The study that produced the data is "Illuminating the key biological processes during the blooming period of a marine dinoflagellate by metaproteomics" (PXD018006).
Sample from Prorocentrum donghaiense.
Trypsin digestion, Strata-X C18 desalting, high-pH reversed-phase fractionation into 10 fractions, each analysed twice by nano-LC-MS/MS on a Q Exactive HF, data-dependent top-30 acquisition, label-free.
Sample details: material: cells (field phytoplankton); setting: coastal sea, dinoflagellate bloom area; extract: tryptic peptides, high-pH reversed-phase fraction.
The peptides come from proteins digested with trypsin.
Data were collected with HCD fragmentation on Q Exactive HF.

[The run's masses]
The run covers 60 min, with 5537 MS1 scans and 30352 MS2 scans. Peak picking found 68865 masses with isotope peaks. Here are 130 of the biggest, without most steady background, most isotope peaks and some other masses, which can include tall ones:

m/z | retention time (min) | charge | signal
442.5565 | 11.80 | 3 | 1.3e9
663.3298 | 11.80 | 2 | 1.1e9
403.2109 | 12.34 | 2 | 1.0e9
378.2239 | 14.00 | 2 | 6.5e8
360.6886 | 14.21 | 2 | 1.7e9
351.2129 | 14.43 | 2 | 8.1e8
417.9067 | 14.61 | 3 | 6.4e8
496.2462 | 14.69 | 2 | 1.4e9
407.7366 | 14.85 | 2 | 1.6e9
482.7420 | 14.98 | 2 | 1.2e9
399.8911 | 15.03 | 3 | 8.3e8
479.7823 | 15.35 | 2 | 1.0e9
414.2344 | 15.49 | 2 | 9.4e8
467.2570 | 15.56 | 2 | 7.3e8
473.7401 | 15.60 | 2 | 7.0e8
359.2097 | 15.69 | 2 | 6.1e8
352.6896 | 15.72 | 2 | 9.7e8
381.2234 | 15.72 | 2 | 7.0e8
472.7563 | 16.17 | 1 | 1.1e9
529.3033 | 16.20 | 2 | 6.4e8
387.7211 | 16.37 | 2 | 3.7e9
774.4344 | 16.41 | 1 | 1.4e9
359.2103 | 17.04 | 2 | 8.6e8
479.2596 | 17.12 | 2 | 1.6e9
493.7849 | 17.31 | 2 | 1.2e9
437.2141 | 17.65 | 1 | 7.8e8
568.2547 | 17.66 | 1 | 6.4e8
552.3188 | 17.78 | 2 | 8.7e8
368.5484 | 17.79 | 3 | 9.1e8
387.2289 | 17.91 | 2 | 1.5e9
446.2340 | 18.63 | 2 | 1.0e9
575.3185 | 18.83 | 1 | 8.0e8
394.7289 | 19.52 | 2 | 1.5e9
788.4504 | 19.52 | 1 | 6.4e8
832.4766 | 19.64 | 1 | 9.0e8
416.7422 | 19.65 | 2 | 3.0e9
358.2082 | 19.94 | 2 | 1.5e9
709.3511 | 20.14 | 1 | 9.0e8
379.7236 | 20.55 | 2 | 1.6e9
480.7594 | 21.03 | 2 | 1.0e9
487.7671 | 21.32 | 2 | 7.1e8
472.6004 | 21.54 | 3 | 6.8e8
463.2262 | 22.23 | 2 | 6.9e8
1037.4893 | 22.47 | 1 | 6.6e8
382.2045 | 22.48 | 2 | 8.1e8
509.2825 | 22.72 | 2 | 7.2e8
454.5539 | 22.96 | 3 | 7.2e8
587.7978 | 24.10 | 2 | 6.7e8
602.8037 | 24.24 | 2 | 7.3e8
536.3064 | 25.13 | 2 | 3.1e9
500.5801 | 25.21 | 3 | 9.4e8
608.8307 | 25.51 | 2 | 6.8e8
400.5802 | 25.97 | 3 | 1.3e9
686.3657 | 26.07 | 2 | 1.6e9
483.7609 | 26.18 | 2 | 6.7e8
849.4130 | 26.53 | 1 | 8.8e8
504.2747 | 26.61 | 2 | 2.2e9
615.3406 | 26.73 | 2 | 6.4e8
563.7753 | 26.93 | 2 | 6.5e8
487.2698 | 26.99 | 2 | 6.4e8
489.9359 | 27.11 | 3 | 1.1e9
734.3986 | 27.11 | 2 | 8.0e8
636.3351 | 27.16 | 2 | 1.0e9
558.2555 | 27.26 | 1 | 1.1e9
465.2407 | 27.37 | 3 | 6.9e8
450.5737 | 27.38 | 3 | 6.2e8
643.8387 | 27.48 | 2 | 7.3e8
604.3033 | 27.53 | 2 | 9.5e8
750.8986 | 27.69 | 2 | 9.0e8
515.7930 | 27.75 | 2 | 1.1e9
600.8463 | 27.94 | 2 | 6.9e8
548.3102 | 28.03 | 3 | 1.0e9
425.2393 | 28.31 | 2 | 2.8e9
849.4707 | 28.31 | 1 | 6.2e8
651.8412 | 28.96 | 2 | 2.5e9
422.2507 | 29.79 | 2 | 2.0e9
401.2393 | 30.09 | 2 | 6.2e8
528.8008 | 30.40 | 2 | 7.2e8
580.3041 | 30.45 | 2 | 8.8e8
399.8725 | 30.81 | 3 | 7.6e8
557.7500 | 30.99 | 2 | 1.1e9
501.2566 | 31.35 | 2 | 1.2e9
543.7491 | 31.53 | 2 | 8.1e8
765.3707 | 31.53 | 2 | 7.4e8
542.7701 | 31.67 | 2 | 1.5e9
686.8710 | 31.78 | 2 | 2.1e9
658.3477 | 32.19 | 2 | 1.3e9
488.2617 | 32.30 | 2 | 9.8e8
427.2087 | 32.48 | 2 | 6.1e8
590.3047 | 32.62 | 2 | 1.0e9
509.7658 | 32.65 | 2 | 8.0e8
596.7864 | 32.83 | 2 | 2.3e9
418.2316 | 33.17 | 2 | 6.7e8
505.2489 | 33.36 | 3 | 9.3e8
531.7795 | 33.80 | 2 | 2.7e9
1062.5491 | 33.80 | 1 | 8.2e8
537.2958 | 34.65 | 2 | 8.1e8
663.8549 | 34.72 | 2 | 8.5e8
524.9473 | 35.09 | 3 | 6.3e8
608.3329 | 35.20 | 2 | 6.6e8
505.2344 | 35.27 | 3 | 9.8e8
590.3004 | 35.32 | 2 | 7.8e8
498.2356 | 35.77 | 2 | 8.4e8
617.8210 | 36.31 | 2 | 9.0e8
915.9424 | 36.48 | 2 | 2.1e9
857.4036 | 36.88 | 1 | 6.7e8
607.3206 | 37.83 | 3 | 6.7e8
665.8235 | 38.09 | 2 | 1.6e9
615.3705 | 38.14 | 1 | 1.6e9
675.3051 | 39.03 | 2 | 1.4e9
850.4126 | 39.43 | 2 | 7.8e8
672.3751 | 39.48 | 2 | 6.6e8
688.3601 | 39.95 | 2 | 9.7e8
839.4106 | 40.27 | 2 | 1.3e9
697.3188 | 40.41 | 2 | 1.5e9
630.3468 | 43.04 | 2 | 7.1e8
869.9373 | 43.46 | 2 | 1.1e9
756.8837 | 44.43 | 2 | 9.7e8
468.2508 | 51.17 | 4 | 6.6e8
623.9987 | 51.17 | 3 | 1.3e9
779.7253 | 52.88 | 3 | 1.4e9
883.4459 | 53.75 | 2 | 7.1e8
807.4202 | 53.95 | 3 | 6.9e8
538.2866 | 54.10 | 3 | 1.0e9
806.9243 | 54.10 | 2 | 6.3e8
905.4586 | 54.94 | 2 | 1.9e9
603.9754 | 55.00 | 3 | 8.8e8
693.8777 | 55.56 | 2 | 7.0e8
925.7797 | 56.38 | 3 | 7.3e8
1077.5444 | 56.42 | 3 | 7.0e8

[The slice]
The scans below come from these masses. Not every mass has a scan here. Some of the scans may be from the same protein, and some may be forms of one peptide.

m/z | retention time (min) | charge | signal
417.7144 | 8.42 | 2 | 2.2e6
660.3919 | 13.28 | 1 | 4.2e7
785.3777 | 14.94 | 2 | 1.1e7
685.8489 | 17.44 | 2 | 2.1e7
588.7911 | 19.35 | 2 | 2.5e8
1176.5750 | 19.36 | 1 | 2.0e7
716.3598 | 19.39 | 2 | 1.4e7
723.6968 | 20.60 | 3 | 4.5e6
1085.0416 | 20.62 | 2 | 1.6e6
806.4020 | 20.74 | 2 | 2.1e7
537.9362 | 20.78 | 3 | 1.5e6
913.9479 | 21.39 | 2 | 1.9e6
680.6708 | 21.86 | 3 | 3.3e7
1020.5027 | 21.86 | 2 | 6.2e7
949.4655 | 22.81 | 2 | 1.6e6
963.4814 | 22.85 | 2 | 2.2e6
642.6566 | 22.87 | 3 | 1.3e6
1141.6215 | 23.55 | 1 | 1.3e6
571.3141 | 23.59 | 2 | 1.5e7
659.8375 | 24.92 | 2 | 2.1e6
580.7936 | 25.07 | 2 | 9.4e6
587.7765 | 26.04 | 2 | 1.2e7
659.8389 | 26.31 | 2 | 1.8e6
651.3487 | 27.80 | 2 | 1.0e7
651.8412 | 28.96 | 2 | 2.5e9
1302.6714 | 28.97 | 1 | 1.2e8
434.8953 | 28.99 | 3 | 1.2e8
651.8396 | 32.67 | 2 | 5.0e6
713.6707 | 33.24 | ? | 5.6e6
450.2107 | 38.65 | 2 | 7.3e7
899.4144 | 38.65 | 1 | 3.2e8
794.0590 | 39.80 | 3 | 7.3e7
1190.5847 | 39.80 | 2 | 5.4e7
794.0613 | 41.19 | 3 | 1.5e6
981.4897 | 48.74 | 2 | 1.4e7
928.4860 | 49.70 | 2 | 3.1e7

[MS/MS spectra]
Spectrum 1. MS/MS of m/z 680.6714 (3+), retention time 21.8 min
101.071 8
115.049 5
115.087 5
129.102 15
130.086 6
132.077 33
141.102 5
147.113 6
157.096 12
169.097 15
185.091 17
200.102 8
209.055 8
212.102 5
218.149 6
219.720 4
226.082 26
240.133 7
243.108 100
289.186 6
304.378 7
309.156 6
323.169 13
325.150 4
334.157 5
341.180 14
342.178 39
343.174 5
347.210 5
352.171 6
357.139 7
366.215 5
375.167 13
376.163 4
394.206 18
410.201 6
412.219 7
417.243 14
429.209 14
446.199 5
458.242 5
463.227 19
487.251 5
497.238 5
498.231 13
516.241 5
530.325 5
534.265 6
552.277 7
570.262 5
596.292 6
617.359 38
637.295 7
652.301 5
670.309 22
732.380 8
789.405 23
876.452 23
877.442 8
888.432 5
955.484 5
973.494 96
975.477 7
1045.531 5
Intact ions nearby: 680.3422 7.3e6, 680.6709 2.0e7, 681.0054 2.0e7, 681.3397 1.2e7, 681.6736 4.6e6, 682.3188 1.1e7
Annotation: 243.108 -> b2, 973.494 -> y11, 342.178 -> b3, 617.359 -> y7, 226.082 -> b2-NH3, 789.405 -> y9, 876.452 -> y10, 670.309 -> b7, 394.206 -> int PGPAA, 185.091 -> int SP, 129.102 -> y1-H2O, 169.097 -> int PA, 417.243 -> y5, 429.209 -> b4, 498.231 -> b5-H2O, 323.169 -> int PGPA, 157.096 -> int SP-CO, 732.380 -> y8, 200.102 -> int GAA, 101.071 -> imm Q, 357.139 -> int PSGD, 240.133 -> int PAA, 130.086 -> y1-NH3, 147.113 -> y1, 289.186 -> y3, 218.149 -> y2, 516.241 -> b5, 487.251 -> y11^2, 141.102 -> int PA-CO, 652.301 -> b7-H2O, 530.325 -> y6, 955.484 -> y11-H2O, 325.150 -> b3-NH3
Top candidate: NQVSSPGPAASAPSGDSIGAAAK (0.99)

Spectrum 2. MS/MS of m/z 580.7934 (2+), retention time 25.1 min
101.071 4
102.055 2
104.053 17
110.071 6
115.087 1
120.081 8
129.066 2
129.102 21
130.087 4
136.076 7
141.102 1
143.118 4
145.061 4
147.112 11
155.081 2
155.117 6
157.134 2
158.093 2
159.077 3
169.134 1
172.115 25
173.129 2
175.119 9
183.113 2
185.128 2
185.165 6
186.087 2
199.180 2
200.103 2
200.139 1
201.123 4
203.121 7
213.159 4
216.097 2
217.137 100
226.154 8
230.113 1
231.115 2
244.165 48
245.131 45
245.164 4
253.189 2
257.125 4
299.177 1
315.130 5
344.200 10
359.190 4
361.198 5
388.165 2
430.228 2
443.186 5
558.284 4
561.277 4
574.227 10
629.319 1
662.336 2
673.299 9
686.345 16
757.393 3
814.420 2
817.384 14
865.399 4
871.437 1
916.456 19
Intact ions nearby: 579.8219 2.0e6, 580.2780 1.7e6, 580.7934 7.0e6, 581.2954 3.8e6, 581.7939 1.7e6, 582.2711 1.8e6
Annotation: 217.137 -> a2, 244.165 -> y2, 245.131 -> b2, 129.102 -> y1-H2O, 916.456 -> y9, 104.053 -> imm M, 686.345 -> y7, 817.384 -> y8, 147.112 -> y1, 344.200 -> b3, 226.154 -> y2-H2O, 203.121 -> int VM-CO, 185.165 -> int IV-CO, 315.130 -> int QAD, 213.159 -> int IV, 359.190 -> y3, 101.071 -> imm Q, 130.087 -> y1-NH3, 558.284 -> y5, 257.125 -> int GAQ, 430.228 -> y4, 200.103 -> int AQ, 388.165 -> int MGAQ, 129.066 -> int GA, 231.115 -> int VM, 629.319 -> y6
Top candidate: MIVMGAQADPK (0.99)

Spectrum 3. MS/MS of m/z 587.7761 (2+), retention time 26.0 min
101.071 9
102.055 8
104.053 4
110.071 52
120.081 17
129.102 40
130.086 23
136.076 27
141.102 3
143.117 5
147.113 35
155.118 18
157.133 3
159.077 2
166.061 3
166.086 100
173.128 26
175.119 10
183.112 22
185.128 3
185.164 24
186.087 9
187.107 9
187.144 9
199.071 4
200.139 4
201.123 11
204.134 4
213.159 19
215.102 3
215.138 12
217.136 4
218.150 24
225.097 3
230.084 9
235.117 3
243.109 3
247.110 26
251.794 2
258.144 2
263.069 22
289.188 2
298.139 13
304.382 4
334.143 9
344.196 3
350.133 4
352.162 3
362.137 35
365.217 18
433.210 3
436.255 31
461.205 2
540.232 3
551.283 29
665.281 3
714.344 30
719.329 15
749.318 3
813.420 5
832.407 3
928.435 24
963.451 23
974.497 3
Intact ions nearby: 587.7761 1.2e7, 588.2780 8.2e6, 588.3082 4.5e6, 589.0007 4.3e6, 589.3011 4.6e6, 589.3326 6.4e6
Annotation: 129.102 -> y1-H2O, 362.137 -> b3, 147.113 -> y1, 436.255 -> y4, 714.344 -> y6, 551.283 -> y5, 136.076 -> imm Y, 247.110 -> b2, 218.150 -> y2, 928.435 -> y8, 130.086 -> y1-NH3, 183.112 -> b2-CH4SO, 365.217 -> y3, 120.081 -> imm F, 298.139 -> b3-CH4SO, 201.123 -> y2-NH3, 334.143 -> a3, 813.420 -> y7, 104.053 -> imm M, 200.139 -> y2-H2O, 350.133 -> int YN[Deamidated]A, 433.210 -> a4, 461.205 -> b4
Top candidate: VM[Oxidation]DVYN[Deamidated]AFAK (0.99)

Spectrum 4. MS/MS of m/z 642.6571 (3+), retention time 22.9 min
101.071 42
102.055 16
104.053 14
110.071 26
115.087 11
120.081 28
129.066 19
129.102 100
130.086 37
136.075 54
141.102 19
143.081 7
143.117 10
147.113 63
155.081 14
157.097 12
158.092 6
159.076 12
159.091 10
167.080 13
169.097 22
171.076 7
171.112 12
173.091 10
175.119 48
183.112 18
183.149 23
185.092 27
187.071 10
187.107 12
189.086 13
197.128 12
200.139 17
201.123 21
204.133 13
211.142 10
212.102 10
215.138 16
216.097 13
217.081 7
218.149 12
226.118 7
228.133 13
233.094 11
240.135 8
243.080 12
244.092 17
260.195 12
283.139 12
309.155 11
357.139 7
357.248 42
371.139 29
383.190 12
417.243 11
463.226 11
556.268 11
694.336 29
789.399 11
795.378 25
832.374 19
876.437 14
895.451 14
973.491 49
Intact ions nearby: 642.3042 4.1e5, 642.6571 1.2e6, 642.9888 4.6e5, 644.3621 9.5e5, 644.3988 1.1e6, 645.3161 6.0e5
Compared with scan 1, the neutral mass is about 114.04 Da lighter. The peaks in common include that scan's y1, y2, y5, y9, y10 and y11. Moved by the same mass: that scan's b3 to 228.133 (b2 here), b7 to 556.268 (b6 here).
Annotation: 129.102 -> y1-H2O, 147.113 -> y1, 973.491 -> y11, 101.071 -> a1, 130.086 -> y1-NH3, 201.123 -> y2-NH3, 200.139 -> a2, 876.437 -> y10, 228.133 -> b2, 218.149 -> y2, 556.268 -> b6, 789.399 -> y9, 417.243 -> y5, 240.135 -> int PAA, 357.139 -> int PSGD, 226.118 -> int GPA
Top candidate: QVSSPGPAASAPSGDSIGAAAK (0.90)

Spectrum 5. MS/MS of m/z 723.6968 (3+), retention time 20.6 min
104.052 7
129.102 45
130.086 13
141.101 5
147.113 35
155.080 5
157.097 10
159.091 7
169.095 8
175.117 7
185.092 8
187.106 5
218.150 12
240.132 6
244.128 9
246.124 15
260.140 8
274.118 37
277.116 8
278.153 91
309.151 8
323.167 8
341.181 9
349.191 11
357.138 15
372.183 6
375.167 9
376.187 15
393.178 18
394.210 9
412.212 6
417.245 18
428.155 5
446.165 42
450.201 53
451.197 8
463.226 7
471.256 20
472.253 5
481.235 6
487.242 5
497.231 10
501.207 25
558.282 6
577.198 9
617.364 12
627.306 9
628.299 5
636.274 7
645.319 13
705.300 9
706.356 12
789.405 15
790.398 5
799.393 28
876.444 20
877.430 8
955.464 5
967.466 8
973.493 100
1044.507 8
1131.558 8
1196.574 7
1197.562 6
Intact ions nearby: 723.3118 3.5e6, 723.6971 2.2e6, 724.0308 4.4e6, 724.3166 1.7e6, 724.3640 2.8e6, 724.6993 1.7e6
Compared with scan 1, this peptide measures about 129.08 Da heavier. Shared peaks include that scan's y1, y2, y5, y7, y9, y10, y11 and y11^2. Moved by the same mass: that scan's b2 to 372.183 (b3 here), b3 to 471.256 (b4 here), b4 to 558.282 (b5 here), b5 to 645.319 (b6 here), b7 to 799.393 (b8 here).
Annotation: 973.493 -> y11, 129.102 -> y1-H2O, 147.113 -> y1, 799.393 -> b8, 471.256 -> b4, 876.444 -> y10, 417.245 -> y5, 789.405 -> y9, 357.138 -> int PSGD, 645.319 -> b6, 130.086 -> y1-NH3, 218.150 -> y2, 617.364 -> y7, 394.210 -> int PGPAA, 627.306 -> b6-H2O, 244.128 -> b2, 1131.558 -> y13, 323.167 -> b6^2, 967.466 -> b10, 1196.574 -> b13, 372.183 -> b3, 558.282 -> b5, 240.132 -> int PAA, 487.242 -> y11^2, 628.299 -> b6-NH3
Top candidate: KN[Deamidated]QVSSPGPAASAPSGDSIGAAAK (0.90) / KNQ[Deamidated]VSSPGPAASAPSGDSIGAAAK (0.05)
Same sequence; the site is what is uncertain.

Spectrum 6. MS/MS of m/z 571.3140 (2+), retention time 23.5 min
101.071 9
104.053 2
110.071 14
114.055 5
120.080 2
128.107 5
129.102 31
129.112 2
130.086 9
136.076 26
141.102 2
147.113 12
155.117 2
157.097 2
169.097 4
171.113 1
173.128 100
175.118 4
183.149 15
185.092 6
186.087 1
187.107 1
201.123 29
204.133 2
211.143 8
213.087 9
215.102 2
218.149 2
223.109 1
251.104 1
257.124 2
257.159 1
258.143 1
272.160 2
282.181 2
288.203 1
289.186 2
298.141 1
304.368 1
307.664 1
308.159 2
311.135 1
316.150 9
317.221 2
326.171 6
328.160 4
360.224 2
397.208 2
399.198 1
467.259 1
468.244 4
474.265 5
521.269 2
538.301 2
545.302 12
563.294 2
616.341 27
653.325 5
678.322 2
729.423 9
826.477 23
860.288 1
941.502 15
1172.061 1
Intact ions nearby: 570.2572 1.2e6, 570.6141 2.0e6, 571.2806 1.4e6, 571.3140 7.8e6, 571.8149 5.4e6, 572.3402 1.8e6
Annotation: 173.128 -> a2, 129.102 -> y1-H2O, 201.123 -> b2, 616.341 -> y7, 826.477 -> y9, 941.502 -> y10, 183.149 -> int PL-CO, 147.113 -> y1, 545.302 -> y6, 729.423 -> y8, 213.087 -> int DP, 130.086 -> y1-NH3, 316.150 -> b3, 211.143 -> int PL, 185.092 -> int DP-CO, 326.171 -> int DPL, 474.265 -> y5, 328.160 -> int AANA, 272.160 -> y3-NH3, 397.208 -> int DPLA, 282.181 -> int PLA, 289.186 -> y3, 218.149 -> y2, 257.124 -> int AAN, 215.102 -> int VD, 538.301 -> int PLAANA, 360.224 -> y4, 187.107 -> int VD-CO, 467.259 -> int PLAAN, 298.141 -> b3-H2O, 186.087 -> int AN
Top candidate: TVDPLAANAAAK (0.99)

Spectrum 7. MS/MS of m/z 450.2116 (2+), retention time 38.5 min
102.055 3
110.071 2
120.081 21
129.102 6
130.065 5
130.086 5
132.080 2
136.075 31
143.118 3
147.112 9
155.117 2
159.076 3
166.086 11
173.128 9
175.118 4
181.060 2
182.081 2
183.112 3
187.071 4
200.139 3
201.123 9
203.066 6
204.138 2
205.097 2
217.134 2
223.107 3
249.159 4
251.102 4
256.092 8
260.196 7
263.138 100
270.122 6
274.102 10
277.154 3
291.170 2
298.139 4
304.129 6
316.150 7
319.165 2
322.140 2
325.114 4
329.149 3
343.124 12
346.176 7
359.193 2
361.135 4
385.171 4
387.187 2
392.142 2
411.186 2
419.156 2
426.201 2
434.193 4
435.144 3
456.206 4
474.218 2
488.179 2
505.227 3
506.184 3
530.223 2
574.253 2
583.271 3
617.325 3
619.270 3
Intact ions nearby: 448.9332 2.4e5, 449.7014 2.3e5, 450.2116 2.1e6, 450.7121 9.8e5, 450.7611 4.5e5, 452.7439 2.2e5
Annotation: 263.138 -> y2, 136.075 -> imm Y, 120.081 -> imm F, 166.086 -> y1, 274.102 -> int SDA, 173.128 -> a2, 201.123 -> b2, 256.092 -> int SDA-H2O, 316.150 -> b3, 304.129 -> int ASY-H2O, 203.066 -> int SD, 456.206 -> b5-H2O, 361.135 -> int SDAS, 251.102 -> int SY, 298.139 -> b3-H2O, 187.071 -> int DA, 223.107 -> int SY-CO, 183.112 -> b2-H2O, 159.076 -> int AS, 619.270 -> b6-H2O, 322.140 -> int ASY, 474.218 -> b5, 387.187 -> b4, 426.201 -> y3, 359.193 -> a4
Top candidate: LSDASYPF (0.99)

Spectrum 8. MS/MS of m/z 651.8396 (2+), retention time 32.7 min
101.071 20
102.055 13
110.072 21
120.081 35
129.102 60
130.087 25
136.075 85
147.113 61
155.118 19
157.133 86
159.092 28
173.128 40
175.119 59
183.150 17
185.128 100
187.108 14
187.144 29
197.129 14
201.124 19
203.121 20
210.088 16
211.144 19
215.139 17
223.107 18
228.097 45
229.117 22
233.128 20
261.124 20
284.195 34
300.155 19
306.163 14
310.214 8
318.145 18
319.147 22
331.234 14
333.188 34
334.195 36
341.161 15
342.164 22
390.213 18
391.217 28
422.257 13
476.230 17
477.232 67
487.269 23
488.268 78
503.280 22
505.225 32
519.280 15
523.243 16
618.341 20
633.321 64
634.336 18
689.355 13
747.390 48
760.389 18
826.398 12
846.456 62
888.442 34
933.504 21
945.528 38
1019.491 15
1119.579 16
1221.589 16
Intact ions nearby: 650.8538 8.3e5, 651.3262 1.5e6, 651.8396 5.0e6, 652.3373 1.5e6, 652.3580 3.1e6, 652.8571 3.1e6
Annotation: 185.128 -> b2, 157.133 -> a2, 147.113 -> y1, 129.102 -> y1-H2O, 888.442 -> y10, 284.195 -> b3, 130.087 -> y1-NH3, 503.280 -> y5, 300.155 -> int N[Deamidated]AL, 760.389 -> y8, 1019.491 -> y11, 331.234 -> y3, 689.355 -> y7
Top candidate: AIVMGAAADGN[Deamidated]ALK (0.98)

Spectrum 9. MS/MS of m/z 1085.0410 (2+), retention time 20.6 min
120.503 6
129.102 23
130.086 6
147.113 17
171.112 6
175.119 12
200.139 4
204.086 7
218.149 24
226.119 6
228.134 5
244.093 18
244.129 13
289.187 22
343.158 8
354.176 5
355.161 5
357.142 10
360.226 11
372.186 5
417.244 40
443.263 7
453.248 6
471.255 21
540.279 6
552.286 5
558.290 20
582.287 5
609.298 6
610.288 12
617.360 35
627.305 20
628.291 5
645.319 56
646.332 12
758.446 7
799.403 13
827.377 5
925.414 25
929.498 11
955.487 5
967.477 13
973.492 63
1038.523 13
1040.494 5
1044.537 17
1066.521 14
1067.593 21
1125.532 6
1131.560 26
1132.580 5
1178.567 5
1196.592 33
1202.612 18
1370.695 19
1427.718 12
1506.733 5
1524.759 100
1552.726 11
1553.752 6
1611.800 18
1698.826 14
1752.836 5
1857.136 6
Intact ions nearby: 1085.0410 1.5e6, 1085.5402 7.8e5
Same neutral mass as scan 5, at another charge and at about the same time. Recurring here: scan 5's b10, b13, y1, y2, y5, y7, y11 and y13.
Annotation: 1524.759 -> y18, 973.492 -> y11, 645.319 -> b6, 417.244 -> y5, 617.360 -> y7, 1196.592 -> b13, 1131.560 -> y13, 218.149 -> y2, 129.102 -> y1-H2O, 289.187 -> y3, 471.255 -> b4, 627.305 -> b6-H2O, 558.290 -> b5, 1370.695 -> y16, 1611.800 -> y19, 1202.612 -> y14, 244.093 -> int N[Deamidated]Q, 147.113 -> y1, 1044.537 -> y12, 1698.826 -> y20, 244.129 -> b2, 1038.523 -> b11, 799.403 -> b8, 967.477 -> b10, 1427.718 -> y17, 360.226 -> y4, 1552.726 -> b17, 357.142 -> int PSGD, 343.158 -> int N[Deamidated]QV, 443.263 -> a4, 1125.532 -> b12, 226.119 -> b2-H2O, 130.086 -> y1-NH3, 453.248 -> b4-H2O, 540.279 -> b5-H2O, 171.112 -> int IG, 372.186 -> b3, 955.487 -> y11-H2O, 1178.567 -> b13-H2O, 1752.836 -> b19, 1506.733 -> y18-H2O, 355.161 -> b3-NH3, 354.176 -> b3-H2O, 228.134 -> int QV, 628.291 -> b6-NH3, 200.139 -> y2-H2O
Top candidate: KN[Deamidated]QVSSPGPAASAPSGDSIGAAAK (0.90) / KNQ[Deamidated]VSSPGPAASAPSGDSIGAAAK (0.10)
Same sequence; the site is what is uncertain.

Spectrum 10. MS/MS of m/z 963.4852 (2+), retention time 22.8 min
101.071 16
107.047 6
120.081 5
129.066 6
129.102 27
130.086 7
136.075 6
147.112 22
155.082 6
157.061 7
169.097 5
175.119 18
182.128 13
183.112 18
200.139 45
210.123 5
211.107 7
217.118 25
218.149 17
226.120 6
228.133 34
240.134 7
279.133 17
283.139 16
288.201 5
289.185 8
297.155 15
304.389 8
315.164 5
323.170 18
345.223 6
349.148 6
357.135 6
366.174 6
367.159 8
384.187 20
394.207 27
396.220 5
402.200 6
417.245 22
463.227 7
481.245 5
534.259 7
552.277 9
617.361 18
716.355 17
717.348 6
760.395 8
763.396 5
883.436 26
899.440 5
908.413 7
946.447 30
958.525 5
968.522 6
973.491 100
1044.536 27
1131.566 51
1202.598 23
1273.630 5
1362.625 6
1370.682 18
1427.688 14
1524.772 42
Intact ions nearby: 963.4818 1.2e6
The same neutral mass as scan 4, at another charge and at about the same time. Shared peaks include scan 4's b2, y1, y2, y5 and y11.
Annotation: 973.491 -> y11, 1131.566 -> y13, 200.139 -> a2, 1524.772 -> y18, 228.133 -> b2, 394.207 -> int PGPAA, 1044.536 -> y12, 129.102 -> y1-H2O, 1202.598 -> y14, 417.245 -> y5, 147.112 -> y1, 384.187 -> b4-H2O, 1370.682 -> y16, 323.170 -> int PGPA, 617.361 -> y7, 218.149 -> y2, 101.071 -> a1, 297.155 -> b3-H2O, 1427.688 -> y17, 289.185 -> y3, 211.107 -> b2-NH3, 130.086 -> y1-NH3, 240.134 -> int PAA, 129.066 -> int GA, 155.082 -> int PG, 402.200 -> b4, 226.120 -> int GPA, 315.164 -> b3, 210.123 -> b2-H2O, 1273.630 -> y15, 481.245 -> b5-H2O, 899.440 -> y21^2, 169.097 -> int PA
Top candidate: QVSSPGPAASAPSGDSIGAAAK (0.99)

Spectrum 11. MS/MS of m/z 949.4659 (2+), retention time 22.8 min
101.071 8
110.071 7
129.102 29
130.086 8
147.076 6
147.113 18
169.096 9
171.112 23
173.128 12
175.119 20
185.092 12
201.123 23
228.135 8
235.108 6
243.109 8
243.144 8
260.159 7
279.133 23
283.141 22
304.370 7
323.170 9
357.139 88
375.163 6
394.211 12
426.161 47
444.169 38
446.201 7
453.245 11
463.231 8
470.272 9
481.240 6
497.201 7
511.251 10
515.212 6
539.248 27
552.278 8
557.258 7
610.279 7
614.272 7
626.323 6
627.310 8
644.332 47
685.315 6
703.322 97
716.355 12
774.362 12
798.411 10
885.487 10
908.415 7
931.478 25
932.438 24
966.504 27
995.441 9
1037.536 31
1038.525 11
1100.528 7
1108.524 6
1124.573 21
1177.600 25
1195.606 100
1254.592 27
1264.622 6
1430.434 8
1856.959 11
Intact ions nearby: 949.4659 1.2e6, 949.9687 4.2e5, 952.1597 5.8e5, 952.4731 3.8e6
Annotation: 1195.606 -> b13, 703.322 -> y8, 357.139 -> int PSGD, 644.332 -> b6, 444.169 -> int PSGDS, 1037.536 -> b11, 1254.592 -> y15, 966.504 -> b10, 1177.600 -> b13-H2O, 932.438 -> y11, 201.123 -> int SI, 171.112 -> int IG, 1124.573 -> b12, 774.362 -> y9, 173.128 -> int SI-CO, 185.092 -> int SP, 394.211 -> int PGPAA, 453.245 -> b4-NH3, 798.411 -> b8, 470.272 -> b4, 323.170 -> int PGPA, 169.096 -> int PA, 243.109 -> int NQ, 243.144 -> b2, 627.310 -> b6-NH3, 101.071 -> imm Q, 228.135 -> int QV, 260.159 -> y3, 557.258 -> int PSGDSI, 1100.528 -> y13, 685.315 -> y8-H2O, 147.076 -> y2, 481.240 -> int PGPAAS, 626.323 -> b6-H2O
Top candidate: KNQVSSPGPAASAPSGDSIGA (0.99)

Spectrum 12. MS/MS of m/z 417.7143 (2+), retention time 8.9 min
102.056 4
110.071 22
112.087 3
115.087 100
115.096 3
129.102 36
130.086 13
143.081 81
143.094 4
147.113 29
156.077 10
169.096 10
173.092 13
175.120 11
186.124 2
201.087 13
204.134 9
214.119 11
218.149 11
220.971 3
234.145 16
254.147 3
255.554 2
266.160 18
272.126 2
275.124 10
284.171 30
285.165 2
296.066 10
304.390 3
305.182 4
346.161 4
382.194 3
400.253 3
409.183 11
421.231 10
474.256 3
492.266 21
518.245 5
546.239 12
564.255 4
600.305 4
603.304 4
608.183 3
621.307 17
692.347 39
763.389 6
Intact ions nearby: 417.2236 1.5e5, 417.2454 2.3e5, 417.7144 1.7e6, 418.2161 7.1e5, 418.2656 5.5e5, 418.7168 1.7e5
Annotation: 115.087 -> a2, 143.081 -> b2, 692.347 -> y6, 129.102 -> y1-H2O, 284.171 -> y2, 147.113 -> y1, 110.071 -> imm H, 492.266 -> y4, 266.160 -> y2-H2O, 621.307 -> y5, 130.086 -> y1-NH3, 201.087 -> int AE, 173.092 -> int AE-CO, 409.183 -> int AEAH, 214.119 -> b3, 421.231 -> y3, 275.124 -> int HH, 763.389 -> y7, 603.304 -> y5-H2O, 346.161 -> int AHH, 102.056 -> imm E, 382.194 -> y7^2, 474.256 -> y4-H2O, 272.126 -> int AAE, 186.124 -> a3
Top candidate: AAAEAHHK (0.99)

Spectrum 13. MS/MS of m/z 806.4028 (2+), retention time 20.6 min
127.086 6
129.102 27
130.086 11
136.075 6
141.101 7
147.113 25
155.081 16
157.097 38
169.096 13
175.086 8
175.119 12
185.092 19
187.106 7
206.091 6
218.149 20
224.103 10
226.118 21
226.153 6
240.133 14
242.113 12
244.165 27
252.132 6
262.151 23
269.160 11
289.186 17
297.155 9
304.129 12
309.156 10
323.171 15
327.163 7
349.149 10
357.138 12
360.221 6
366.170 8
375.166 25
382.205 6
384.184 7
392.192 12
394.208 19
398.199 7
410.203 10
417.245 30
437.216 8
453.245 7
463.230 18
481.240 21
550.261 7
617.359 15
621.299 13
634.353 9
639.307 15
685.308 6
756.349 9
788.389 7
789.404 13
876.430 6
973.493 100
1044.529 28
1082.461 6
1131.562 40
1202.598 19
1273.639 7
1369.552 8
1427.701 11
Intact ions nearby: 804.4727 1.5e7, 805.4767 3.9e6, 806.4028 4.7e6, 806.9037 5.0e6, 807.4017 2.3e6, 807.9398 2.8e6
Compared with scan 4, the neutral mass is about 314.16 Da lighter. The peaks in common include scan 4's y1, y2, y5, y9 and y11. Moved by the same mass: that scan's b6 to 242.113 (b3 here).
Annotation: 973.493 -> y11, 1131.562 -> y13, 157.097 -> a2, 417.245 -> y5, 1044.529 -> y12, 129.102 -> y1-H2O, 147.113 -> y1, 481.240 -> b6, 226.118 -> int GPA, 218.149 -> y2, 185.092 -> b2, 394.208 -> int PGPAA, 1202.598 -> y14, 463.230 -> b6-H2O, 289.186 -> y3, 155.081 -> int PG, 323.171 -> int PGPA, 617.359 -> y7, 639.307 -> b8, 240.133 -> int PAA, 169.096 -> int PA, 789.404 -> y9, 621.299 -> b8-H2O, 242.113 -> b3, 392.192 -> b5-H2O, 357.138 -> int PSGD, 1427.701 -> y17, 130.086 -> y1-NH3, 410.203 -> b5, 224.103 -> b3-H2O, 297.155 -> int GPAA, 453.245 -> a6, 1273.639 -> y15, 550.261 -> b7-H2O, 327.163 -> int PAAS, 141.101 -> int PA-CO, 398.199 -> int PAASA, 127.086 -> int PG-CO, 252.132 -> int PGP, 360.221 -> y4, 382.205 -> a5
Top candidate: SPGPAASAPSGDSIGAAAK (0.99)

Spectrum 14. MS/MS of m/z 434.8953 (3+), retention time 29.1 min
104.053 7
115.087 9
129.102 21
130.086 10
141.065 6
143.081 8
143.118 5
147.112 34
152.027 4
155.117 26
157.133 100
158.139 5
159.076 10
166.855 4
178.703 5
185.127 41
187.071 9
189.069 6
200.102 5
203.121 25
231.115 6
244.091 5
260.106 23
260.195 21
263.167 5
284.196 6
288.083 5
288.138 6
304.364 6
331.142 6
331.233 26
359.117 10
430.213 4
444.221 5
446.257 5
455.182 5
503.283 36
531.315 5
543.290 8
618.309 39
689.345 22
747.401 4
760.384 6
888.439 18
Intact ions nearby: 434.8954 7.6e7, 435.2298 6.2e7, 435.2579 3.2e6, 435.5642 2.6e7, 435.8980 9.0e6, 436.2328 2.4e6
Same neutral mass as scan 8, in a different charge state, but 4 min earlier. Shared peaks include scan 8's b2, b3, y1, y3, y5, y7, y8 and y10.
Annotation: 157.133 -> a2, 185.127 -> b2, 618.309 -> y6, 503.283 -> y5, 147.112 -> y1, 331.233 -> y3, 203.121 -> int VM-CO, 260.106 -> int MGA, 689.345 -> y7, 260.195 -> y2, 129.102 -> y1-H2O, 888.439 -> y10, 359.117 -> int ADGN[Deamidated], 159.076 -> int AD-CO, 130.086 -> y1-NH3, 187.071 -> int AD, 115.087 -> int AA-CO, 143.081 -> int AA, 543.290 -> b6, 104.053 -> imm M, 288.138 -> int VMG, 189.069 -> int MG, 331.142 -> int MGAA, 284.196 -> b3, 760.384 -> y8, 231.115 -> int VM, 288.083 -> int DGN[Deamidated], 446.257 -> y4, 200.102 -> int GAA, 244.091 -> int ADG, 158.139 -> a2 M+1
Top candidate: AIVMGAAADGN[Deamidated]ALK (0.99)

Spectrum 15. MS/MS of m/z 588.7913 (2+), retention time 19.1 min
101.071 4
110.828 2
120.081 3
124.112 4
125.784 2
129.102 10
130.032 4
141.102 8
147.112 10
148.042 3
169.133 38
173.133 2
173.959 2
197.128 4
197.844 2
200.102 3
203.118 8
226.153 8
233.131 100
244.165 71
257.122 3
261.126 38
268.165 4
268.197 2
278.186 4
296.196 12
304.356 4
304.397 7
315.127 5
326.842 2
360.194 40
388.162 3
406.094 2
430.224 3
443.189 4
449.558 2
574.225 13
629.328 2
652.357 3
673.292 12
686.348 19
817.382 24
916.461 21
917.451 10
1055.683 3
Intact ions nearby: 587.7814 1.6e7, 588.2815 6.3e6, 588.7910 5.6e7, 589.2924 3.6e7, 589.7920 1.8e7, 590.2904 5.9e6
Against scan 2, this peptide measures about 16.00 Da heavier. Shared peaks include scan 2's y1, y2, y4, y6, y7, y8 and y9. Moved by the same mass: scan 2's b2 to 261.126, b3 to 360.194.
Annotation: 233.131 -> a2, 244.165 -> y2, 360.194 -> b3, 261.126 -> b2, 817.382 -> y8, 916.461 -> y9, 686.348 -> y7, 296.196 -> b3-CH4SO, 129.102 -> y1-H2O, 147.112 -> y1, 226.153 -> y2-H2O, 315.127 -> int QAD, 197.128 -> b2-CH4SO, 101.071 -> imm Q, 388.162 -> int MGAQ, 430.224 -> y4, 257.122 -> int GAQ, 200.102 -> int AQ, 629.328 -> y6
Top candidate: M[Oxidation]IVMGAQADPK (0.99)

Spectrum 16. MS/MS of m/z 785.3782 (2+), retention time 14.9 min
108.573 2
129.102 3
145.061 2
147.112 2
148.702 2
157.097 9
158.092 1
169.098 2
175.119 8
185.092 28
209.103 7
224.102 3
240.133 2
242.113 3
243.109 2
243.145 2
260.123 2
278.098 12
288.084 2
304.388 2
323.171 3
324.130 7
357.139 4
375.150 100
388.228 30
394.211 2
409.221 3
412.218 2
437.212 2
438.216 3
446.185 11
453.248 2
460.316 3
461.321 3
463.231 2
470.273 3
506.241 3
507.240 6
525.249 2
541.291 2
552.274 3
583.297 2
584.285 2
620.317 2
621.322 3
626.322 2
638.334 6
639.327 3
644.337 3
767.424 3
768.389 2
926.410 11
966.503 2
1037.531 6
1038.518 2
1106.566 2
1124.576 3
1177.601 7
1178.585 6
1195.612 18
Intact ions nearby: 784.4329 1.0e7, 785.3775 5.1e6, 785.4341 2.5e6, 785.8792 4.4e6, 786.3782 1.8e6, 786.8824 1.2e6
Against scan 11, the neutral mass is about 328.18 Da lighter. Shared peaks include that scan's b2, b4, b6, b10, b11, b12 and b13. Shifted by that mass: scan 11's y8 to 375.150 (y4 here), y9 to 446.185 (y5 here), y15 to 926.410 (y11 here).
Annotation: 375.150 -> y4, 185.092 -> int SP, 1195.612 -> b13, 278.098 -> y3, 926.410 -> y11, 446.185 -> y5, 157.097 -> int SP-CO, 1177.601 -> b13-H2O, 1178.585 -> b13-NH3, 1037.531 -> b11, 357.139 -> y4-H2O, 242.113 -> int SPG, 1124.576 -> b12, 644.337 -> b6, 224.102 -> int SPG-H2O, 323.171 -> int PGPA, 470.273 -> b4, 1106.566 -> b12-H2O, 169.098 -> int PA, 394.211 -> int PGPAA, 453.248 -> b4-NH3, 966.503 -> b10, 243.109 -> int NQ, 626.322 -> b6-H2O, 145.061 -> int SG, 240.133 -> int PAA, 243.145 -> b2
Top candidate: KNQVSSPGPAASAPSGD (0.99)

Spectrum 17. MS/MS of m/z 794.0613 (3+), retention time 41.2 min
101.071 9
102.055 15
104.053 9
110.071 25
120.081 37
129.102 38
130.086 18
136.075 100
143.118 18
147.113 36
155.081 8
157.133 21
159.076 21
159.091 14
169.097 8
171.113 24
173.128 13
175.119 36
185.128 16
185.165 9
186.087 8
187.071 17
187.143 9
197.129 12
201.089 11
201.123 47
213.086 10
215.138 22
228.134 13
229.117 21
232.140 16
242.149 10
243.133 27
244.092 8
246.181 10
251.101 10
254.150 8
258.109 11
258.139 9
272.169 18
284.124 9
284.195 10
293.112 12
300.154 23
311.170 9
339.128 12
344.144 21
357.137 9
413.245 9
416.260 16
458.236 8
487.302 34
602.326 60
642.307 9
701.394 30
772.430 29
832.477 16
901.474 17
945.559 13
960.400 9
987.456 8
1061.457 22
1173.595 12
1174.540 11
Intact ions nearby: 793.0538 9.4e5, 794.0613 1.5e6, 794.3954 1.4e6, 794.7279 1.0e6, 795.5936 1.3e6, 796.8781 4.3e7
Annotation: 136.075 -> imm Y, 602.326 -> y6, 175.119 -> y1, 487.302 -> y5, 701.394 -> y7, 772.430 -> y8, 300.154 -> int IDA, 157.133 -> a2, 901.474 -> y9, 416.260 -> y4, 185.128 -> b2, 232.140 -> y2, 102.055 -> imm E, 258.109 -> int AAD, 242.149 -> b3, 311.170 -> b4-H2O
Top candidate: AIGSIDASGVTSAADYEAVN[Deamidated]AALGR (0.90)

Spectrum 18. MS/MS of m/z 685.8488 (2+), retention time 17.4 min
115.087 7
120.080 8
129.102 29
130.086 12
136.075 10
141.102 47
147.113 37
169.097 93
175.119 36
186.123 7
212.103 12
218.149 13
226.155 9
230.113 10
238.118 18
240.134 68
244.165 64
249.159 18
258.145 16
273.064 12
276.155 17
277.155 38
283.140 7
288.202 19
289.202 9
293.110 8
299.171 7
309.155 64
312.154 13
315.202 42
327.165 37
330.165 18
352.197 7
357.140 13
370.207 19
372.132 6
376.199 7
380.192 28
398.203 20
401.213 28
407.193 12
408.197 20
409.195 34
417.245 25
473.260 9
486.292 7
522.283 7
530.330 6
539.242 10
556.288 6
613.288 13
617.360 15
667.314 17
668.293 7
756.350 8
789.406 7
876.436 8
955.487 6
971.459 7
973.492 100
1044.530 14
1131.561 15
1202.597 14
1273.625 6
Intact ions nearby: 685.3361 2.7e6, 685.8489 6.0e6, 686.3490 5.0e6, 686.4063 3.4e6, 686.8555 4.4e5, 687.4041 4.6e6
Compared with scan 13, this peptide measures about 241.11 Da lighter. Shared peaks include scan 13's y5, y7, y9, y11, y12, y13, y14 and y15. Shifted by that mass: that scan's b5 to 169.097 (b2 here), b6 to 240.134 (b3 here), b8 to 398.203 (b5 here).
Annotation: 973.492 -> y11, 169.097 -> b2, 240.134 -> b3, 309.155 -> b4-H2O, 141.102 -> a2, 147.113 -> y1, 327.165 -> b4, 129.102 -> y1-H2O, 380.192 -> b5-H2O, 417.245 -> y5, 398.203 -> b5, 370.207 -> a5, 258.145 -> int SIG, 617.360 -> y7, 1131.561 -> y13, 1202.597 -> y14, 1044.530 -> y12, 218.149 -> y2, 357.140 -> int PSGD, 130.086 -> y1-NH3, 212.103 -> int AAS-H2O, 230.113 -> int AAS, 876.436 -> y10, 789.406 -> y9, 299.171 -> a4, 1273.625 -> y15, 530.330 -> y6, 955.487 -> y11-H2O
Top candidate: PAASAPSGDSIGAAAK (0.99)

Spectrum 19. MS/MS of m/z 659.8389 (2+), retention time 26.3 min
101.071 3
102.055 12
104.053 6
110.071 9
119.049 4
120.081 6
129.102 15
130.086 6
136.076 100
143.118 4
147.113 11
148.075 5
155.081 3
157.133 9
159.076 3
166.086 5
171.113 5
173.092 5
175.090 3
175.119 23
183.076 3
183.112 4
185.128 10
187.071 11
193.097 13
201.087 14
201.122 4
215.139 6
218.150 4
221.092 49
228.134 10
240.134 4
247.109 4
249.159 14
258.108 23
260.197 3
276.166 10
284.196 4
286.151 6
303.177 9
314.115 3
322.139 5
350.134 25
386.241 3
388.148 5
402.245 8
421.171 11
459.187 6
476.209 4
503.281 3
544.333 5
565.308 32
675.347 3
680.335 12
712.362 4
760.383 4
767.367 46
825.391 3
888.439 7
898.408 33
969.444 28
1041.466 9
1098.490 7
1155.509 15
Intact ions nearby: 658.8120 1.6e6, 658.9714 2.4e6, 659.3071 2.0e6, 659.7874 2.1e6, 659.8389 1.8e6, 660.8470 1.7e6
Compared with scan 8, the neutral mass is about 16.00 Da heavier. The peaks in common include scan 8's b2, b3, y1, y5, y8 and y10.
Annotation: 129.102 -> y1-H2O, 147.113 -> y1, 185.128 -> b2, 1041.466 -> b12-H2O, 157.133 -> a2, 888.439 -> y10, 130.086 -> y1-NH3, 104.053 -> imm M, 284.196 -> b3, 760.383 -> y8, 260.197 -> y2, 503.281 -> y5
Top candidate: AIVM[Oxidation]GAAADGN[Deamidated]ALK (0.75) / something else (0.25)

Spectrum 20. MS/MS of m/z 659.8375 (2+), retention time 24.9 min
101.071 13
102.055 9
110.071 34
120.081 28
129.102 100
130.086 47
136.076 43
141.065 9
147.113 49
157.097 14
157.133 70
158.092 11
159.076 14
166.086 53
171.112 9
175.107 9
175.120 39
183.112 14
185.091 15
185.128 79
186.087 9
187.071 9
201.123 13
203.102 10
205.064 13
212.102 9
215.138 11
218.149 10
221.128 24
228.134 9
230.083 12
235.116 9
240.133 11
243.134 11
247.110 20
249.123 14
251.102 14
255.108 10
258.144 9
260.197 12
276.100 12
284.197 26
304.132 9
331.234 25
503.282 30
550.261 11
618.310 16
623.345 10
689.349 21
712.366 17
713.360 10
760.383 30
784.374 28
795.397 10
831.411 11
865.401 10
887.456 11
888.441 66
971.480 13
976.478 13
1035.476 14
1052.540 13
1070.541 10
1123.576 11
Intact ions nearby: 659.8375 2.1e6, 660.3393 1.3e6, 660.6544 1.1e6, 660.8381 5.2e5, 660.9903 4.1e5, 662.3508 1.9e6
Relative to scan 8, the neutral mass is about 16.00 Da heavier. The peaks in common include that scan's b2, b3, y1, y3, y5, y7, y8 and y10. Shifted by that mass: that scan's y11 to 1035.476.
Annotation: 129.102 -> y1-H2O, 185.128 -> b2, 157.133 -> a2, 888.441 -> y10, 147.113 -> y1, 130.086 -> y1-NH3, 503.282 -> y5, 760.383 -> y8, 284.197 -> b3, 331.234 -> y3, 689.349 -> y7, 618.310 -> y6, 1035.476 -> y11, 971.480 -> y11-CH4SO, 260.197 -> y2, 276.100 -> int M[Oxidation]GA, 1070.541 -> y12-CH4SO, 304.132 -> int VM[Oxidation]G
Top candidate: AIVM[Oxidation]GAAADGN[Deamidated]ALK (0.98)

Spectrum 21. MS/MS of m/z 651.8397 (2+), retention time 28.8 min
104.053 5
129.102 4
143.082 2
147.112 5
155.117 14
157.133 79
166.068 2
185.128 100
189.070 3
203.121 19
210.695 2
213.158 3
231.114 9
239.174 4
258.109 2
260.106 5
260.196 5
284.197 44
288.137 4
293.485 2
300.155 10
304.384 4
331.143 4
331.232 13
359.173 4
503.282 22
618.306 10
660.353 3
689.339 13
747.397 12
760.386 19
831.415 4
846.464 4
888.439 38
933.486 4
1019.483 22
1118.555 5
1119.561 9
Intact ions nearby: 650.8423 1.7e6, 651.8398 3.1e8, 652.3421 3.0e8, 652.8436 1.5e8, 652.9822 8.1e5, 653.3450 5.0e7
Same precursor as scan 8, but 4 min earlier. The peaks in common include that scan's b3, y1, y3, y5, y7, y8, y10 and y11.
Annotation: 185.128 -> b2, 157.133 -> a2, 284.197 -> b3, 888.439 -> y10, 1019.483 -> y11, 503.282 -> y5, 203.121 -> int VM-CO, 760.386 -> y8, 689.339 -> y7, 331.232 -> y3, 300.155 -> int N[Deamidated]AL, 618.306 -> y6, 231.114 -> int VM, 260.196 -> y2, 147.112 -> y1, 260.106 -> int MGA, 104.053 -> imm M, 1118.555 -> y12, 288.137 -> int VMG, 831.415 -> y9, 331.143 -> int MGAA, 129.102 -> y1-H2O, 359.173 -> int VMGA, 213.158 -> int IV, 189.070 -> int MG, 258.109 -> int AAD, 143.082 -> int AA
Top candidate: AIVMGAAADGN[Deamidated]ALK (0.98)

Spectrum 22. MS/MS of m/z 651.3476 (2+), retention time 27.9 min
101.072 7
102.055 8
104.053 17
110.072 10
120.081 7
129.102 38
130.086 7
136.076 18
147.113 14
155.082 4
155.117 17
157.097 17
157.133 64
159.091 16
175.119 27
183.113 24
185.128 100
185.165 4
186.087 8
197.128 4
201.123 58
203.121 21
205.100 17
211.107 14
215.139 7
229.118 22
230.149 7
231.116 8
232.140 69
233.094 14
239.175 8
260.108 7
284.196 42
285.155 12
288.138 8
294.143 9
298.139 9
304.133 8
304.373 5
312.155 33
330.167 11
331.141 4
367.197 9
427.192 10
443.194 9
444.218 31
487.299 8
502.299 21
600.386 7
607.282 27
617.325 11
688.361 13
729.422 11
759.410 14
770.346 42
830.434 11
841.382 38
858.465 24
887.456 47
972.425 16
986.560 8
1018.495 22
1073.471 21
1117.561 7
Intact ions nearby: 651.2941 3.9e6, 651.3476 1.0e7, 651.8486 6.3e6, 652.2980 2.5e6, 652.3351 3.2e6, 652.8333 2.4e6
Relative to scan 14, the neutral mass is about 0.98 Da lighter. Recurring here: that scan's b2, b3 and y1. Moved by the same mass: scan 14's y5 to 502.299, y6 to 617.325, y7 to 688.361, y10 to 887.456.
Annotation: 185.128 -> b2, 157.133 -> a2, 887.456 -> y10, 284.196 -> b3, 129.102 -> y1-H2O, 1018.495 -> y11, 502.299 -> y5, 104.053 -> imm M, 147.113 -> y1, 688.361 -> y7, 830.434 -> y9, 617.325 -> y6, 288.138 -> int VMG, 130.086 -> y1-NH3, 260.108 -> int MGA, 1117.561 -> y12, 331.141 -> int MGAA
Top candidate: AIVMGAAADGNALK (0.99)

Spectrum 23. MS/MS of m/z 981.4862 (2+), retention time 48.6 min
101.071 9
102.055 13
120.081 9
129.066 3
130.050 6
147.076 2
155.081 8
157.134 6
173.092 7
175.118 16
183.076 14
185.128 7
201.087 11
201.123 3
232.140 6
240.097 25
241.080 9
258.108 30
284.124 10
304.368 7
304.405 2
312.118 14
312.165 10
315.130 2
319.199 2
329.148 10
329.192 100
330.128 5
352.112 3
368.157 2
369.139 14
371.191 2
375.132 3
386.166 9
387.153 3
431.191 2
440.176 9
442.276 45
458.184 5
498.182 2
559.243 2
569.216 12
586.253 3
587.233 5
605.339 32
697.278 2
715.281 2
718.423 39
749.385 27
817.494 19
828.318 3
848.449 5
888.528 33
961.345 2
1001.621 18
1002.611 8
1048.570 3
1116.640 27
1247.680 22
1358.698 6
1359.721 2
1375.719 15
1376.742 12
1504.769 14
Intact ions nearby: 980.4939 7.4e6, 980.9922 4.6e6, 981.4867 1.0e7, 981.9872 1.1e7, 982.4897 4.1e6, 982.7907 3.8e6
Annotation: none
Top candidate: no reliable match

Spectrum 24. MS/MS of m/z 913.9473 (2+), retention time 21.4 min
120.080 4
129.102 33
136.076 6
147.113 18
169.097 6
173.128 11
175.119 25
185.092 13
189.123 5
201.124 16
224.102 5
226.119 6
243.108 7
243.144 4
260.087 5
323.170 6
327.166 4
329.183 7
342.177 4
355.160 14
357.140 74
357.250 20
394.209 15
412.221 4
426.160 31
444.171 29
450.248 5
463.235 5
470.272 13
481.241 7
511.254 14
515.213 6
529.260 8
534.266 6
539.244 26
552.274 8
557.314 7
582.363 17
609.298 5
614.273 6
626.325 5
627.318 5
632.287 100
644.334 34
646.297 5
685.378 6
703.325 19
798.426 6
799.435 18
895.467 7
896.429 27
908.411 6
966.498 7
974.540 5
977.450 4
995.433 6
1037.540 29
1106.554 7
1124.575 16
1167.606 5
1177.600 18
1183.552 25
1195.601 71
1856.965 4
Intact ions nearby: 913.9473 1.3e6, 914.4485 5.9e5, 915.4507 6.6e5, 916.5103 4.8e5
Relative to scan 11, the neutral mass is about 71.04 Da lighter. The peaks in common include that scan's b2, b4, b6, b8, b10, b11, b12 and b13. Moved by the same mass: that scan's y3 to 189.123 (y2 here), y8 to 632.287 (y7 here), y9 to 703.325 (y8 here), y15 to 1183.552 (y14 here).
Annotation: 632.287 -> y7, 357.140 -> int PSGD, 1195.601 -> b13, 644.334 -> b6, 1037.540 -> b11, 444.171 -> int PSGDS, 1183.552 -> y14, 703.325 -> y8, 1177.600 -> b13-H2O, 201.124 -> int SI, 1124.575 -> b12, 394.209 -> int PGPAA, 470.272 -> b4, 185.092 -> int SP, 173.128 -> int SI-CO, 1106.554 -> b12-H2O, 895.467 -> b9, 481.241 -> int PGPAAS, 243.108 -> int NQ, 966.498 -> b10, 557.314 -> b5, 323.170 -> int PGPA, 798.426 -> b8, 226.119 -> b2-NH3, 614.273 -> y7-H2O, 169.097 -> int PA, 627.318 -> b6-NH3, 626.325 -> b6-H2O, 189.123 -> y2, 260.087 -> int SGD, 1167.606 -> a13, 327.166 -> int PAAS, 342.177 -> int NQV, 243.144 -> b2
Top candidate: KNQVSSPGPAASAPSGDSIG (0.99)

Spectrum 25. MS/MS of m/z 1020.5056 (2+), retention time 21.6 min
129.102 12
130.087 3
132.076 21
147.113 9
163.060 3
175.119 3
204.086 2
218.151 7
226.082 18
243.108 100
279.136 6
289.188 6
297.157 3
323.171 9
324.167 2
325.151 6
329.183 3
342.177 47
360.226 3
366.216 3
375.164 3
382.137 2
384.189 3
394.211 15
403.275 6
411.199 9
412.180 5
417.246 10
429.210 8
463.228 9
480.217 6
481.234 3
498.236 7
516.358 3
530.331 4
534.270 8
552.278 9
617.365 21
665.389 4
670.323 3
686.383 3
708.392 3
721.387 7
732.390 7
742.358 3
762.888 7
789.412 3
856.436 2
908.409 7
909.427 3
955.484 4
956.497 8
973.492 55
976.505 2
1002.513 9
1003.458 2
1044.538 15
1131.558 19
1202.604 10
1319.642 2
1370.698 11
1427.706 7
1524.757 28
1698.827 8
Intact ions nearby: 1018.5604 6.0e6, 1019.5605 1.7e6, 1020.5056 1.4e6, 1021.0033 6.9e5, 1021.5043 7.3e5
The same neutral mass as scan 1, at another charge and at about the same time. Shared peaks include scan 1's y2, y3, y5, y6, y7, y8, y9 and y11.
Annotation: 243.108 -> b2, 973.492 -> y11, 342.177 -> b3, 1524.757 -> y18, 617.365 -> y7, 1131.558 -> y13, 226.082 -> b2-NH3, 1044.538 -> y12, 394.211 -> int PGPAA, 129.102 -> y1-H2O, 1370.698 -> y16, 417.246 -> y5, 1202.604 -> y14, 411.199 -> b4-H2O, 147.113 -> y1, 323.171 -> int PGPA, 429.210 -> b4, 1698.827 -> y20, 498.236 -> b5-H2O, 762.888 -> y18^2, 732.390 -> y8, 1427.706 -> y17, 218.151 -> y2, 325.151 -> b3-NH3, 289.188 -> y3, 412.180 -> b4-NH3, 955.484 -> y11-H2O, 530.331 -> y6, 909.427 -> b10, 789.412 -> y9, 360.226 -> y4, 297.157 -> int GPAA, 670.323 -> b7, 130.087 -> y1-NH3, 329.183 -> int SIGA, 324.167 -> b3-H2O
Top candidate: NQVSSPGPAASAPSGDSIGAAAK (0.99)

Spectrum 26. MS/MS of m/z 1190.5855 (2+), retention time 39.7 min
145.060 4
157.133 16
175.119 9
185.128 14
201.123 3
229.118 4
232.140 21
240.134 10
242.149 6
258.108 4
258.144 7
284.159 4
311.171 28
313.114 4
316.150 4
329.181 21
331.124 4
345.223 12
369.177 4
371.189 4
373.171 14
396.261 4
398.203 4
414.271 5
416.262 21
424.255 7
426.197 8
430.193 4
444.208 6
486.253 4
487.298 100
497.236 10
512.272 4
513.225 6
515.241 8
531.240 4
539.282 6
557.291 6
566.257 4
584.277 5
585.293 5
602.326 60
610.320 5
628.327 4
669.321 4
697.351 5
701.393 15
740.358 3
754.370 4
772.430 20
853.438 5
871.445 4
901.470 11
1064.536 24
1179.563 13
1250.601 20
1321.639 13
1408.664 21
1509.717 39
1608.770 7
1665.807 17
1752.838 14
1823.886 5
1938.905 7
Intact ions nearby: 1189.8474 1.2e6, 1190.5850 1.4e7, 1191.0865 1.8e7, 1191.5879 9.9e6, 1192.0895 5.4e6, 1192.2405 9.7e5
The same neutral mass as scan 17, in a different charge state, but 2 min earlier. The peaks in common include scan 17's y1, y2, y4, y5, y6, y7, y8 and y9.
Annotation: 487.298 -> y5, 602.326 -> y6, 1509.717 -> y15, 311.171 -> b4-H2O, 1064.536 -> y10, 416.262 -> y4, 1408.664 -> y14, 329.181 -> b4, 232.140 -> y2, 772.430 -> y8, 1250.601 -> y12, 1665.807 -> y17, 157.133 -> a2, 701.393 -> y7, 1752.838 -> y18, 373.171 -> int GSID, 185.128 -> b2, 1179.563 -> y11, 1321.639 -> y13, 345.223 -> y3, 901.470 -> y9, 240.134 -> int IGS-H2O, 175.119 -> y1, 424.255 -> b5-H2O, 258.144 -> int IGS, 1938.905 -> y20, 557.291 -> b6, 539.282 -> b6-H2O, 242.149 -> b3, 697.351 -> b8-H2O, 1823.886 -> y19, 585.293 -> y6-NH3, 610.320 -> b7-H2O, 853.438 -> b10-H2O, 871.445 -> b10, 145.060 -> int GS, 258.108 -> int AAD, 628.327 -> b7, 754.370 -> b9-H2O, 371.189 -> int N[Deamidated]AAL, 229.118 -> int ID, 316.150 -> int SID, 331.124 -> int DASG, 201.123 -> int SI
Top candidate: AIGSIDASGVTSAADYEAVN[Deamidated]AALGR (0.99)

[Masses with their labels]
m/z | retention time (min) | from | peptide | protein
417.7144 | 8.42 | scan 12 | AAAEAHHK | PCP
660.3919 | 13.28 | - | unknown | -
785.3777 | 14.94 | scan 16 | KNQVSSPGPAASAPSGD | PCP
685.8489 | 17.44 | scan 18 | PAASAPSGDSIGAAAK | PCP
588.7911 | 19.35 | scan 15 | M[Oxidation]IVMGAQADPK | PCP
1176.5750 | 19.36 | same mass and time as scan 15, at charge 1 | M[Oxidation]IVMGAQADPK | PCP
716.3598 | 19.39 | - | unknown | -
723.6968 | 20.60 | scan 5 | KN[Deamidated]QVSSPGPAASAPSGDSIGAAAK (site uncertain) | PCP
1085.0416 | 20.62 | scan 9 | KN[Deamidated]QVSSPGPAASAPSGDSIGAAAK (site uncertain) | PCP
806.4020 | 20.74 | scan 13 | SPGPAASAPSGDSIGAAAK | PCP
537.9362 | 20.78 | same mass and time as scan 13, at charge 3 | SPGPAASAPSGDSIGAAAK | PCP
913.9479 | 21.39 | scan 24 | KNQVSSPGPAASAPSGDSIG | PCP
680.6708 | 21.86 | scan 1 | NQVSSPGPAASAPSGDSIGAAAK | PCP
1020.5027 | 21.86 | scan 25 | NQVSSPGPAASAPSGDSIGAAAK | PCP
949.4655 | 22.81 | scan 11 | KNQVSSPGPAASAPSGDSIGA | PCP
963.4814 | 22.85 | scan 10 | QVSSPGPAASAPSGDSIGAAAK | PCP
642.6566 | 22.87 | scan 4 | QVSSPGPAASAPSGDSIGAAAK | PCP
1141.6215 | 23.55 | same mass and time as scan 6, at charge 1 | TVDPLAANAAAK | PCP
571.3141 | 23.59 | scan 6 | TVDPLAANAAAK | PCP
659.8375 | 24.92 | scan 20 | AIVM[Oxidation]GAAADGN[Deamidated]ALK | PCP
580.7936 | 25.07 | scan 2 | MIVMGAQADPK | PCP
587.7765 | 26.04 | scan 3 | VM[Oxidation]DVYN[Deamidated]AFAK | PCP
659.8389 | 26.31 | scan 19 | AIVM[Oxidation]GAAADGN[Deamidated]ALK (uncertain) | PCP, if the peptide is right
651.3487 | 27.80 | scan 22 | AIVMGAAADGNALK | PCP
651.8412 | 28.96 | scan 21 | AIVMGAAADGN[Deamidated]ALK | PCP
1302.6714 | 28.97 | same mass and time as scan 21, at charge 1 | AIVMGAAADGN[Deamidated]ALK | PCP
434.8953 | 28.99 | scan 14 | AIVMGAAADGN[Deamidated]ALK | PCP
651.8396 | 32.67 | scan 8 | AIVMGAAADGN[Deamidated]ALK | PCP
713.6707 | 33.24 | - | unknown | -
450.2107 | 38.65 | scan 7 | LSDASYPF | PCP
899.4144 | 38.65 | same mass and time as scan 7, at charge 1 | LSDASYPF | PCP
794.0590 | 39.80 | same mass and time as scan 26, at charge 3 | AIGSIDASGVTSAADYEAVN[Deamidated]AALGR | PCP
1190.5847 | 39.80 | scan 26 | AIGSIDASGVTSAADYEAVN[Deamidated]AALGR | PCP
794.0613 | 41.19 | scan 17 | AIGSIDASGVTSAADYEAVN[Deamidated]AALGR | PCP
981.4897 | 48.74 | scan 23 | unknown | -
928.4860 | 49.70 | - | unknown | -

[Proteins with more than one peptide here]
- Scans 1, 2, 3, 4, 5, 6, 7, 8, 9, 10, 11, 12, 13, 14, 15, 16, 17, 18, 20, 21, 22, 24, 25 and 26: 15 peptides of Peridinin-chlorophyll a-binding protein (PCP, A0A2U8YM09, Prorocentrum donghaiense). These scans cover residues 100-110, 114-121, 201-224, 226-233, 263-276, 285-309, 319-328 and 341-352 of its 365 residues. Scan 19 may belong here too.